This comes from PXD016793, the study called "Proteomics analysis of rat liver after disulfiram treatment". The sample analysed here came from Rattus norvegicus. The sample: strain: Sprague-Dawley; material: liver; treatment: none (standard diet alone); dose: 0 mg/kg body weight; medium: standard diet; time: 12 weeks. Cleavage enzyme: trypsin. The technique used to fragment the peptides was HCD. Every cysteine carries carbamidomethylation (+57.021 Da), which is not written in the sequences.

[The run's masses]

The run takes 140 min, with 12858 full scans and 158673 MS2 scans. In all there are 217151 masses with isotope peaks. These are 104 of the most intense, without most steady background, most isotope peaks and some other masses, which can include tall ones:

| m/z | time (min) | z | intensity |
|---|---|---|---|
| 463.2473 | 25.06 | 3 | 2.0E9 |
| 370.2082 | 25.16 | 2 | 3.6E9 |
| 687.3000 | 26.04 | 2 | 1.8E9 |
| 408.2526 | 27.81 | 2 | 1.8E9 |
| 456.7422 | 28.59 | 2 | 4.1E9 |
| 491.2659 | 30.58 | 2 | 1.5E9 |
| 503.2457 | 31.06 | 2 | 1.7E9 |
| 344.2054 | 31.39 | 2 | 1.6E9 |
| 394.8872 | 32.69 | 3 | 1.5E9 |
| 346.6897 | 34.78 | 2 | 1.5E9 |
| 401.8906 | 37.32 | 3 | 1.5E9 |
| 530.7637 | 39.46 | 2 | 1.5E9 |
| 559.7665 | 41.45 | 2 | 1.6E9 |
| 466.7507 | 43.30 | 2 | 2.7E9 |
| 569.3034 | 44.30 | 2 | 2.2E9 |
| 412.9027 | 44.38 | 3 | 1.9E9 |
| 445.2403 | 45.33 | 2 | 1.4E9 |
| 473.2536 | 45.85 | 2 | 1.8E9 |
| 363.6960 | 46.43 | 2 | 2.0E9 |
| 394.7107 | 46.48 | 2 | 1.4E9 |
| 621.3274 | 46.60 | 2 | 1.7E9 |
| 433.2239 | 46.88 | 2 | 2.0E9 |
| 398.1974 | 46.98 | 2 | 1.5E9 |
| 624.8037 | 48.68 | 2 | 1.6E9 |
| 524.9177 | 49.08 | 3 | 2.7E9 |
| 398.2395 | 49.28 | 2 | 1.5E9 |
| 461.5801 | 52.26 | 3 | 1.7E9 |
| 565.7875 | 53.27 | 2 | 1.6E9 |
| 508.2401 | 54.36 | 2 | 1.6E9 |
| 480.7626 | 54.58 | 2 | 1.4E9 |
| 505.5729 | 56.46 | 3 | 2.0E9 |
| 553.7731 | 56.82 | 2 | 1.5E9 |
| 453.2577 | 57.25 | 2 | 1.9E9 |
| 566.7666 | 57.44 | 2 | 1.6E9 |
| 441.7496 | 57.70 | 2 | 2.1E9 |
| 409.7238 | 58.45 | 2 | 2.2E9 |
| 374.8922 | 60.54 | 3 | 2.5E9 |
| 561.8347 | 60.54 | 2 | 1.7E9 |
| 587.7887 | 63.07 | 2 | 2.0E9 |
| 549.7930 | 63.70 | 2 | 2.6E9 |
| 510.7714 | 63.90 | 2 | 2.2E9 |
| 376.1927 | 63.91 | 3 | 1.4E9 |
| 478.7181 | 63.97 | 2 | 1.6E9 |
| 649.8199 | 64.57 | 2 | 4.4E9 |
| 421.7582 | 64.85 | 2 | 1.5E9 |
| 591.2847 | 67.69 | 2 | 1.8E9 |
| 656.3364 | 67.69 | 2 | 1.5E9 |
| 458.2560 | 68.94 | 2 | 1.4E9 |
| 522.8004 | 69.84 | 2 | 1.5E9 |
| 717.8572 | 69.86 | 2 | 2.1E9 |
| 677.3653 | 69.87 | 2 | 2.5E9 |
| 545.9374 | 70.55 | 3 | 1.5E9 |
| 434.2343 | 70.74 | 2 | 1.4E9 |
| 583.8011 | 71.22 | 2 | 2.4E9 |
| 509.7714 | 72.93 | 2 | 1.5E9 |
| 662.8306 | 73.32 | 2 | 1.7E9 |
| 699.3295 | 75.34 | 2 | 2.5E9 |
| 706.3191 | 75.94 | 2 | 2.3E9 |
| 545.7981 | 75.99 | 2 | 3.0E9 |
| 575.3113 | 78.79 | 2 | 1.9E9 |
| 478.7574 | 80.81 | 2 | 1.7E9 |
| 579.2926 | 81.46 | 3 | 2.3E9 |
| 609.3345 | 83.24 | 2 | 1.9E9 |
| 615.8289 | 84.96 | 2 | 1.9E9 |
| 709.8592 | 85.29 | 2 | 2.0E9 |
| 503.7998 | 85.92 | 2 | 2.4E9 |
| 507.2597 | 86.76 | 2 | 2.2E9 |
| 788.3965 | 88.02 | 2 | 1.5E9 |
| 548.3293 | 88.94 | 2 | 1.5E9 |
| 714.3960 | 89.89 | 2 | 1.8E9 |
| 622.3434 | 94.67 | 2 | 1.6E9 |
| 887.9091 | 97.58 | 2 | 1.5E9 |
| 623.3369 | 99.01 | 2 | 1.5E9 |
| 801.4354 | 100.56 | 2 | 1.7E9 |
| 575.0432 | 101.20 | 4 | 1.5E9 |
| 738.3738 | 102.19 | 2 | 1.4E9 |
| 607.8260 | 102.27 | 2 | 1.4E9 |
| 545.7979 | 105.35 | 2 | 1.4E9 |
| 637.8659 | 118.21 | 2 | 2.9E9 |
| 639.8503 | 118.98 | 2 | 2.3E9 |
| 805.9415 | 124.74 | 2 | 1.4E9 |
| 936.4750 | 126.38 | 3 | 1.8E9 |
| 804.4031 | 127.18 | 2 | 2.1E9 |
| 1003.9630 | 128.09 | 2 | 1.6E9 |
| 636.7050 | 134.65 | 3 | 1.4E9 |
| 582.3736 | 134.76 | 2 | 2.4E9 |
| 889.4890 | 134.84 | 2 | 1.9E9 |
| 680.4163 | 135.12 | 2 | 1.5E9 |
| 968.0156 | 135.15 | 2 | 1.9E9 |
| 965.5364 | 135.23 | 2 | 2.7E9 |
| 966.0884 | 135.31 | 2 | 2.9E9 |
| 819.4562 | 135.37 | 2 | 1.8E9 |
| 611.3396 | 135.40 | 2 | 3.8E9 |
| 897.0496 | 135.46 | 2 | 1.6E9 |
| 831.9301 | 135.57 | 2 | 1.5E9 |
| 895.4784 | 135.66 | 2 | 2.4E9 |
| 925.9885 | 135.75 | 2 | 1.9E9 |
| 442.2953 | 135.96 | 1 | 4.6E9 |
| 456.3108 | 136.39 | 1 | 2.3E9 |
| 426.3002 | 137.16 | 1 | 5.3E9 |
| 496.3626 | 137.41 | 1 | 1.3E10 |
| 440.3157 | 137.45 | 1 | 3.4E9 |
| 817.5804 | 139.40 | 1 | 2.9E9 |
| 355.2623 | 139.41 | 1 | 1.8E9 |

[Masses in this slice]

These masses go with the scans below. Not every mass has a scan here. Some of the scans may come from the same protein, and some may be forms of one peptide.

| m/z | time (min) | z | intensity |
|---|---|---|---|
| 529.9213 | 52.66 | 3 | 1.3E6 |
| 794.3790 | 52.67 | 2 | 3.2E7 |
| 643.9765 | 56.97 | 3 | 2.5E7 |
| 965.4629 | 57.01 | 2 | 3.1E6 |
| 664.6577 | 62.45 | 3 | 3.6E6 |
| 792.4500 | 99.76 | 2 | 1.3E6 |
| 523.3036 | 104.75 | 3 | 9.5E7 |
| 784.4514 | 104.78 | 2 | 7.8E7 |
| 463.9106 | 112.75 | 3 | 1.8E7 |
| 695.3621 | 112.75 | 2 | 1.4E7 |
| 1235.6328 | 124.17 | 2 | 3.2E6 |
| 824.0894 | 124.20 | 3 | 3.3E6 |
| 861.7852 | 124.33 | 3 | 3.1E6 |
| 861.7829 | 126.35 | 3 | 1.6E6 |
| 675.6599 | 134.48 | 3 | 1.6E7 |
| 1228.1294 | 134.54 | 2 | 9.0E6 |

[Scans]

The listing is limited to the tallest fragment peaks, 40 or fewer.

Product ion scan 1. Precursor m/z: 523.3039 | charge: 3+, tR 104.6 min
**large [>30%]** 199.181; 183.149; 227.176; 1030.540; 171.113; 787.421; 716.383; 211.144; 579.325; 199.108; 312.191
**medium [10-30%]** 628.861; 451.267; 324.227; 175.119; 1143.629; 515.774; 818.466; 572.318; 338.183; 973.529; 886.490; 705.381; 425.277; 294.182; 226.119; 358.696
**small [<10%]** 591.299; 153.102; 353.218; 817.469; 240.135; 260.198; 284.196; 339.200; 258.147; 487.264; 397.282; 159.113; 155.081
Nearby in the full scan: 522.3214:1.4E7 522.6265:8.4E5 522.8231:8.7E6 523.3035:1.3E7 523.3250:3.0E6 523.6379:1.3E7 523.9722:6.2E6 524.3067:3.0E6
Ion assignments: 175.119 = y1 +R, 338.183 = y2 +Y, 451.267 = y3 +I, 579.325 = y4 +Q, 716.383 = y5 +H, 358.696 = y5++, 787.421 = y6 +A, 886.490 = y7 +V, 973.529 = y8 +S, 487.264 = y8++, 1030.540 = y9 +G, 515.774 = y9++, 1143.629 = y10 +L, 572.318 = y10++, 628.861 = y11++ +L, 199.108 = b2 +TP, 312.191 = b3 +I, 425.277 = b4 +L, 294.182 = b3-H2O, 171.113 = a2, 284.196 = a3, 397.282 = a4, 183.149 = internal PI-CO, 199.181 = internal IL-CO, 211.144 = internal PI, 227.176 = internal IL, 240.135 = internal LGS-H2O, 258.147 = internal LGS, 324.227 = internal PIL
Leading candidate: TPILLGSVAHQIYR, very high

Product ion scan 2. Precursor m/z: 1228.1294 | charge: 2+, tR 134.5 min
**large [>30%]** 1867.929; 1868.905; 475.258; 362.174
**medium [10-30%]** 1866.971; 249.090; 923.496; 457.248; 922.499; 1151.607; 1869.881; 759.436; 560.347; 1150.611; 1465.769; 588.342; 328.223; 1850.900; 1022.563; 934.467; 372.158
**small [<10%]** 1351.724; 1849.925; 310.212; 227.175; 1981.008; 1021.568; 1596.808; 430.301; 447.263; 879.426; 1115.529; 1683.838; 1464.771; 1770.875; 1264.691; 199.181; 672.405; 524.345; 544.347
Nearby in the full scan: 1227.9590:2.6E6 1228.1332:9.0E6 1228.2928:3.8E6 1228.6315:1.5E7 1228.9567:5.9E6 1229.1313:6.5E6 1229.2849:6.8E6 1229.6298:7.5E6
Ion assignments: 430.301 = y4, 544.347 = y5 +N, 672.405 = y7 +GA, 759.436 = y8 +S, 922.499 = y9 +Y, 1021.568 = y10 +V, 1150.611 = y11 +E, 1465.769 = y14 +N[Deamidated]SI, 1596.808 = y15 +M, 1683.838 = y16 +S, 1770.875 = y17 +S, 1867.929 = y18 +P, 934.467 = y18++, 1981.008 = y19 +L, 227.175 = b2 +II, 328.223 = b3 +T, 475.258 = b4 +M[Oxidation], 588.342 = b5 +L, 1849.925 = y18-H2O, 1850.900 = y18-NH3, 310.212 = b3-H2O, 457.248 = b4-H2O, 524.345 = b5-CH4SO, 199.181 = a2, 447.263 = a4, 560.347 = a5, 249.090 = internal TM[Oxidation], 362.174 = internal ITM[Oxidation], 923.496 = y9 M+1, 1151.607 = y11 M+1
Leading candidate: IITM[Oxidation]LPSSMN[Deamidated]SIEVYSGANGILK, very low

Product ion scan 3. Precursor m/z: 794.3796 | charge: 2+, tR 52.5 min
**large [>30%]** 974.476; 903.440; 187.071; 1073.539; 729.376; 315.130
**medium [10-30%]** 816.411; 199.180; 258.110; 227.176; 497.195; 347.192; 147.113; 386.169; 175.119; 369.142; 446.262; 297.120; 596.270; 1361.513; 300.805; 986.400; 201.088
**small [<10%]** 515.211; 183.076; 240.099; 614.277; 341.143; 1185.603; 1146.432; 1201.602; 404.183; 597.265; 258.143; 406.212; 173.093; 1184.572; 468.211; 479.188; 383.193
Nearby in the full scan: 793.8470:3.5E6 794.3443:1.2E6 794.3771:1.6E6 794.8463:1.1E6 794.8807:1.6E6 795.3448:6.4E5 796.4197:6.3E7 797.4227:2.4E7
Ion assignments: 147.113 = y1 +K, 347.192 = y3 +AE, 446.262 = y4 +V, 729.376 = y7 +PAD, 816.411 = y8 +S, 903.440 = y9 +S, 974.476 = y10 +A, 1073.539 = y11 +V, 1201.602 = y12 +Q, 201.088 = b2 +EA, 258.110 = b3 +G, 515.211 = b5 +EQ, 614.277 = b6 +V, 258.143 = y2-H2O, 1184.572 = y12-NH3, 183.076 = b2-H2O, 240.099 = b3-H2O, 369.142 = b4-H2O, 497.195 = b5-H2O, 596.270 = b6-H2O, 173.093 = a2, 187.071 = internal GE, 297.120 = internal GEQ-H2O, 315.130 = internal GEQ, 383.193 = internal PADV, 386.169 = internal AGEQ
Leading candidate: EAGEQVASSPADVAEK, very high

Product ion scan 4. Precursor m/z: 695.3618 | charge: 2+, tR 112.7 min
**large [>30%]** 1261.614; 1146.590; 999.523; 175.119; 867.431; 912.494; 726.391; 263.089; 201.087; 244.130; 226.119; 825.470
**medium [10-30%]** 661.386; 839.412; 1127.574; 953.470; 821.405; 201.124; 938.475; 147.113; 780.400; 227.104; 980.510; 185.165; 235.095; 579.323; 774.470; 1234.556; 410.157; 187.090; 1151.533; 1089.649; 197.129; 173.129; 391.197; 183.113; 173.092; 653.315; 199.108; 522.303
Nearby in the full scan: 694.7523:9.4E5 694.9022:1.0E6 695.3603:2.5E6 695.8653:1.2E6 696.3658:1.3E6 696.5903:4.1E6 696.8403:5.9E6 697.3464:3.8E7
Ion assignments: 175.119 = y1 +R, 579.323 = y4 +QYL, 726.391 = y5 +F, 825.470 = y6 +V, 912.494 = y7 +S, 999.523 = y8 +S, 1146.590 = y9 +F, 1261.614 = y10 +D, 244.130 = b2 +KD, 391.197 = b3 +F, 226.119 = b2-H2O, 227.104 = b2-NH3
Leading candidate: KDFSSVFQYLR, very high
Looks chimeric with: MMFLSSATAFQR (2+, m/z 695.34): 263.089 = b2, 410.157 = b3, 780.400 = y7, 867.431 = y8, 980.510 = y9, 1127.574 = y10

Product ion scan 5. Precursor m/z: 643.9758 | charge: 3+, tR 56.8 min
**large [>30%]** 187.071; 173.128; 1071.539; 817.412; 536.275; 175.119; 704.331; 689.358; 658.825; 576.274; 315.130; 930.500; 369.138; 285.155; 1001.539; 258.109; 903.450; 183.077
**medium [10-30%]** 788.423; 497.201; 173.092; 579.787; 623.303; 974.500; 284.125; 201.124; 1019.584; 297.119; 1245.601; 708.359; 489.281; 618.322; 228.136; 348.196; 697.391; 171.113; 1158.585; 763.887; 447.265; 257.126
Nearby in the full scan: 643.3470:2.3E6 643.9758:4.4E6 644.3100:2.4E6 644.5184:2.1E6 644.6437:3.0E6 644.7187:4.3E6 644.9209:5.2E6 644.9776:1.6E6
Compared with scan 3, this peptide measures about 342.16 Da heavier. The peaks in common include scan 3's b3. Moved by the same mass: that scan's y1 to 489.281 (y4 here), y3 to 689.358 (y6 here), y4 to 788.423 (y7 here), y7 to 1071.539 (y10 here), y8 to 1158.585 (y11 here).
Ion assignments: 175.119 = y1 +R, 489.281 = y4 +KAD, 618.322 = y5 +E, 689.358 = y6 +A, 788.423 = y7 +V, 903.450 = y8 +D, 974.500 = y9 +A, 1071.539 = y10 +P, 536.275 = y10++, 1158.585 = y11 +S, 579.787 = y11++, 1245.601 = y12 +S, 623.303 = y12++, 658.825 = y13++ +A, 708.359 = y14++ +V, 258.109 = b3 +EAG, 763.887 = y15-NH3++, 183.077 = b2-H2O, 369.138 = b4-H2O, 497.201 = b5-H2O, 173.092 = a2, 171.113 = internal VA, 187.071 = internal GE, 228.136 = internal QV, 284.125 = internal PAD, 297.119 = internal GEQ-H2O, 315.130 = internal GEQ
Leading candidate: EAGEQVASSPADVAEKADR, very high

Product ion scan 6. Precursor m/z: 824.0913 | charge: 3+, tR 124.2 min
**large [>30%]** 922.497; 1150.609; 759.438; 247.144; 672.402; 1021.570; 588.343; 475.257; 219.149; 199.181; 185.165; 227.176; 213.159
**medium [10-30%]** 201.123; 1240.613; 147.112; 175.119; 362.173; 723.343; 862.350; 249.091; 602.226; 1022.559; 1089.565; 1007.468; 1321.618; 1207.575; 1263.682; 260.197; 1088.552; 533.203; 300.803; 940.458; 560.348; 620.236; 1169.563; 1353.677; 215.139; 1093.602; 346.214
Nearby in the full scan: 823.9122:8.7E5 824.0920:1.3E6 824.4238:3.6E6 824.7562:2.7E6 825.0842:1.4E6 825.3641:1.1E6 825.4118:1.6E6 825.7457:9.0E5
Ion assignments: 147.112 = y1 +K, 260.197 = y2 +L, 672.402 = y7, 759.438 = y8 +S, 922.497 = y9 +Y, 1021.570 = y10 +V, 1150.609 = y11 +E, 1263.682 = y12 +I, 227.176 = b2 +II, 475.257 = b4 +TM[Oxidation], 588.343 = b5 +L, 1207.575 = b11, 199.181 = a2, 560.348 = a5, 201.123 = internal SI, 215.139 = internal IT, 249.091 = internal TM[Oxidation], 362.173 = internal ITM[Oxidation], 533.203 = internal PSSM[Oxidation]N, 620.236 = internal PSSM[Oxidation]NS
Leading candidate: IITM[Oxidation]LPSSM[Oxidation]NSIEVYSGANGILK, very high

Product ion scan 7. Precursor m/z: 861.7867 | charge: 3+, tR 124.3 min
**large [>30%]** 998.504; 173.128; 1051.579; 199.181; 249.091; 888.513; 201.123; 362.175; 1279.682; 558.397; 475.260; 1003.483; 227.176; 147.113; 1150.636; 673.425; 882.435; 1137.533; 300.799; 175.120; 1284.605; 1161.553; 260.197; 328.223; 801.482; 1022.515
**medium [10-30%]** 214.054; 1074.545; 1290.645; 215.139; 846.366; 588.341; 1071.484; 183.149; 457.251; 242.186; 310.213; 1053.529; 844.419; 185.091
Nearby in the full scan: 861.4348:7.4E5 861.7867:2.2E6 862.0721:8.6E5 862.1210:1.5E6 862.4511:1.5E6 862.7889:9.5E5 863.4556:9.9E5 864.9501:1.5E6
Compared with scan 6, the neutral mass is about 113.09 Da heavier. The peaks in common include scan 6's b2, b4, b5 and y1.
Ion assignments: 147.113 = y1 +K, 558.397 = y5, 673.425 = y6 +N[Deamidated], 801.482 = y8 +GA, 888.513 = y9 +S, 1051.579 = y10 +Y, 1150.636 = y11 +V, 1279.682 = y12 +E, 998.504 = y19++, 227.176 = b2 +II, 328.223 = b3 +T, 475.260 = b4 +M[Oxidation], 588.341 = b5 +L, 310.213 = b3-H2O, 457.251 = b4-H2O, 199.181 = a2, 173.128 = internal SI-CO, 185.091 = internal PS, 201.123 = internal SI, 215.139 = internal IT, 242.186 = internal LK, 249.091 = internal TM[Oxidation], 362.175 = internal ITM[Oxidation]
Leading candidate: IITM[Oxidation]LPSSMNSIEVYSGAN[Deamidated]GILKK, very high

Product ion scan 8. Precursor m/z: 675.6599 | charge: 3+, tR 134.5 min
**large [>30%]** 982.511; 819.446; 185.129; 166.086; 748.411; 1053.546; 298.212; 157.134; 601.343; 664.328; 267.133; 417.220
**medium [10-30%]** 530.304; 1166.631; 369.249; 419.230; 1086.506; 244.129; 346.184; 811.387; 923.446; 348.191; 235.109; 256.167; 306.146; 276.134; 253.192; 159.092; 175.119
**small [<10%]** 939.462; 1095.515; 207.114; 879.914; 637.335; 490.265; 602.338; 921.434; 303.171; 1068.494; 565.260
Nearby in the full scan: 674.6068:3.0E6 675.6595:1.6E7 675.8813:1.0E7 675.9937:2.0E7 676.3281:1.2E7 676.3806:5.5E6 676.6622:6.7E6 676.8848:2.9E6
Ion assignments: 166.086 = y1 +F, 267.133 = y2 +T, 923.446 = y7, 1086.506 = y8 +Y, 244.129 = b2 +KD, 565.260 = b5 +FSS, 664.328 = b6 +V, 811.387 = b7 +F, 939.462 = b8 +Q, 879.914 = b14++, 1068.494 = y8-H2O, 921.434 = b8-H2O
Leading candidate: KDFSSVFQYLREEETF, very high
Looks chimeric with: ALLAYAFALAGNR (2+, m/z 675.88): 175.119 = y1, 185.129 = b2, 298.212 = b3, 346.184 = y3, 369.249 = b4, 417.220 = y4, 530.304 = y5, 601.343 = y6, 748.411 = y7, 819.446 = y8, 982.511 = y9, 1053.546 = y10, 1166.631 = y11

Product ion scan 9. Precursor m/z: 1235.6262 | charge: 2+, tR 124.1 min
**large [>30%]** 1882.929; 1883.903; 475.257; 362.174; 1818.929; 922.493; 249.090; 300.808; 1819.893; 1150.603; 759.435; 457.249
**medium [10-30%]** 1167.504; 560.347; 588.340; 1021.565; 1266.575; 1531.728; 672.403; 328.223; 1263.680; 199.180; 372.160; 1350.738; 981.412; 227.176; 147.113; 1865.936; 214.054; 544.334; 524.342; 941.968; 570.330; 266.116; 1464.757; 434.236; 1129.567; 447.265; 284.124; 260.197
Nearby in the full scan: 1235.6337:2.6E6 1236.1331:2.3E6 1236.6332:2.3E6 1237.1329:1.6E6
The same neutral mass as scan 6, at another charge and at about the same time. The peaks in common include that scan's y1, y2, y7, y8, y9, y10, y11 and y12.
Ion assignments: 147.113 = y1 +K, 260.197 = y2 +L, 672.403 = y7, 759.435 = y8 +S, 922.493 = y9 +Y, 1021.565 = y10 +V, 1150.603 = y11 +E, 1263.680 = y12 +I, 1350.738 = y13 +S, 1464.757 = y14 +N, 1882.929 = y18, 941.968 = y18++, 227.176 = b2 +II, 328.223 = b3 +T, 475.257 = b4 +M[Oxidation], 588.340 = b5 +L, 1818.929 = y18-CH4SO, 457.249 = b4-H2O, 524.342 = b5-CH4SO, 570.330 = b5-H2O, 1531.728 = b14-NH3, 199.180 = a2, 447.265 = a4, 560.347 = a5, 249.090 = internal TM[Oxidation], 362.174 = internal ITM[Oxidation]
Leading candidate: IITM[Oxidation]LPSSM[Oxidation]NSIEVYSGANGILK, high

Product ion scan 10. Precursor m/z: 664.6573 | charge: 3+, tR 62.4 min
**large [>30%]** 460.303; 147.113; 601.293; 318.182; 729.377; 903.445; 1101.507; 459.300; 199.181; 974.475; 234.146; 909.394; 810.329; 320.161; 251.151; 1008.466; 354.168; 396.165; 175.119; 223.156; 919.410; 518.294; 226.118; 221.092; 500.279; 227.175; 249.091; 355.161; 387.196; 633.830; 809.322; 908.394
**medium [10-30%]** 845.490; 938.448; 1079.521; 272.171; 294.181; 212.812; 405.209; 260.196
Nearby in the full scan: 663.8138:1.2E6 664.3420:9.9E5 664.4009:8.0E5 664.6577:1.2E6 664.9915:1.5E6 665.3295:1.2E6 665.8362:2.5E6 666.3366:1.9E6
Against scan 3, the neutral mass is about 404.21 Da heavier. Shared peaks include that scan's y1, y7, y9 and y10. Shifted by that mass: scan 3's b5 to 919.410 (b8 here).
Ion assignments: 147.113 = y1 +K, 729.377 = y7, 903.445 = y9 +SS, 974.475 = y10 +A, 405.209 = b3 +EFK, 919.410 = b8, 387.196 = b3-H2O
Leading candidate: EFKEAGEQVASSPADVAEK, high

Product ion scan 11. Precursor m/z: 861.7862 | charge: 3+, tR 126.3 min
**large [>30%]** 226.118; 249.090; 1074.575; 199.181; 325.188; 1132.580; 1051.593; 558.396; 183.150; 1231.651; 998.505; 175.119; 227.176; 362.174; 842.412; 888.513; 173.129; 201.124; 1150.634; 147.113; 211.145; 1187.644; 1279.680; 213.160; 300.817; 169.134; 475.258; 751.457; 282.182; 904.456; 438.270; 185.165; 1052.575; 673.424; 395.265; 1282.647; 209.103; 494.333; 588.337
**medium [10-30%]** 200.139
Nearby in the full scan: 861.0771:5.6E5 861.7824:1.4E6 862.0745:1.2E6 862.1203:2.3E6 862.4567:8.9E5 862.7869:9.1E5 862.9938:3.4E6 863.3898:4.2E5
Same precursor as scan 7, but 2 min later. Shared peaks include that scan's b5, y1, y5, y6, y9, y11, y12 and y19++.
Ion assignments: 147.113 = y1 +K, 558.396 = y5, 673.424 = y6 +N[Deamidated], 888.513 = y9 +SGA, 1150.634 = y11 +VY, 1279.680 = y12 +E, 998.505 = y19++, 227.176 = b2 +II, 475.258 = b4 +TM[Oxidation], 588.337 = b5 +L, 199.181 = a2, 362.174 = internal ITM[Oxidation]
Leading candidate: IITM[Oxidation]LPSSMNSIEVYSGAN[Deamidated]GILKK, high

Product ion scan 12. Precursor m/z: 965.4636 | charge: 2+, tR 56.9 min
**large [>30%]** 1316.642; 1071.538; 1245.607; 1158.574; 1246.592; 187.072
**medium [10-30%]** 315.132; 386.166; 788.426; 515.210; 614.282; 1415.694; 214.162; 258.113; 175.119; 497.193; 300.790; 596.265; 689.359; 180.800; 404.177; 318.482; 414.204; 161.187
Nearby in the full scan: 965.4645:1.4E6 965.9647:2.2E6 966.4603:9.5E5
The same neutral mass as scan 5, in a different charge state and at about the same time. Recurring here: scan 5's y1, y6, y7, y10, y11 and y12.
Ion assignments: 175.119 = y1 +R, 689.359 = y6, 788.426 = y7 +V, 1071.538 = y10 +PAD, 1158.574 = y11 +S, 1245.607 = y12 +S, 1316.642 = y13 +A, 515.210 = b5, 614.282 = b6 +V, 596.265 = b6-H2O, 187.072 = internal GE, 315.132 = internal GEQ, 386.166 = internal AGEQ
Leading candidate: EAGEQVASSPADVAEKADR, very high

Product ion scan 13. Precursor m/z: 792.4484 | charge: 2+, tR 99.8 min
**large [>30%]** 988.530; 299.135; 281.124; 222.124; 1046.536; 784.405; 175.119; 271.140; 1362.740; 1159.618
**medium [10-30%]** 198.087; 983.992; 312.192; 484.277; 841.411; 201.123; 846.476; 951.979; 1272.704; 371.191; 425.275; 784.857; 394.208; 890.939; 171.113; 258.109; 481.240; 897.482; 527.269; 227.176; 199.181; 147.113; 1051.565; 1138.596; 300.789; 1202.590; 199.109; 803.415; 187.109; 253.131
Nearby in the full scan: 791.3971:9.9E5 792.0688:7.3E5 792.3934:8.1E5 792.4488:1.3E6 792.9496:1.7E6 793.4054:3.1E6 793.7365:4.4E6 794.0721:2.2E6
Ion assignments: 175.119 = y1 +R, 803.415 = y6, 1046.536 = y9 +GSV, 1159.618 = y10 +L, 1272.704 = y11 +L, 199.109 = b2 +TP, 312.192 = b3 +I, 425.275 = b4 +L, 171.113 = a2
Leading candidate: TPILLGSVAH[Oxidation]QIYR, very low

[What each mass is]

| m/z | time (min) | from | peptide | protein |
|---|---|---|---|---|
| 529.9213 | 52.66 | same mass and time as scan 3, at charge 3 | EAGEQVASSPADVAEK | Hibadh |
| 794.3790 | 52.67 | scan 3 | EAGEQVASSPADVAEK | Hibadh |
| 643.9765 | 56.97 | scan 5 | EAGEQVASSPADVAEKADR | Hibadh |
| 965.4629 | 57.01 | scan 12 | EAGEQVASSPADVAEKADR | Hibadh |
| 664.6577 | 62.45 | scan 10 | EFKEAGEQVASSPADVAEK | Hibadh |
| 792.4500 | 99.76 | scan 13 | TPILLGSVAH[Oxidation]QIYR (only a guess) | Hibadh, if the peptide is right |
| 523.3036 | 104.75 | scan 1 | TPILLGSVAHQIYR | Hibadh |
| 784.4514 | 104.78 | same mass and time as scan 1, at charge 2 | TPILLGSVAHQIYR | Hibadh |
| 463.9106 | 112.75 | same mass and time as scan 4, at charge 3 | KDFSSVFQYLR | Hibadh |
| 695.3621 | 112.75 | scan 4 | KDFSSVFQYLR | Hibadh |
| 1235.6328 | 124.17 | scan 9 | IITM[Oxidation]LPSSM[Oxidation]NSIEVYSGANGILK | Hibadh |
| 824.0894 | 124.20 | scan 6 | IITM[Oxidation]LPSSM[Oxidation]NSIEVYSGANGILK | Hibadh |
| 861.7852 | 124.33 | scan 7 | IITM[Oxidation]LPSSMNSIEVYSGAN[Deamidated]GILKK | Hibadh |
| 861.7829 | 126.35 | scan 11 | IITM[Oxidation]LPSSMNSIEVYSGAN[Deamidated]GILKK | Hibadh |
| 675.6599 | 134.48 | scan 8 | KDFSSVFQYLREEETF | Hibadh |
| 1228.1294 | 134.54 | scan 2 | IITM[Oxidation]LPSSMN[Deamidated]SIEVYSGANGILK (only a guess) | Hibadh, if the peptide is right |

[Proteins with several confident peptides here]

- Scans 1, 3, 4, 5, 6, 7, 8, 9, 10, 11 and 12: 8 peptides of 3-hydroxyisobutyrate dehydrogenase, mitochondrial (Hibadh, P29266). These scans cover residues 76-121, 297-310 and 320-335 of its 335 residues. Scans 2 and 13 may belong here too.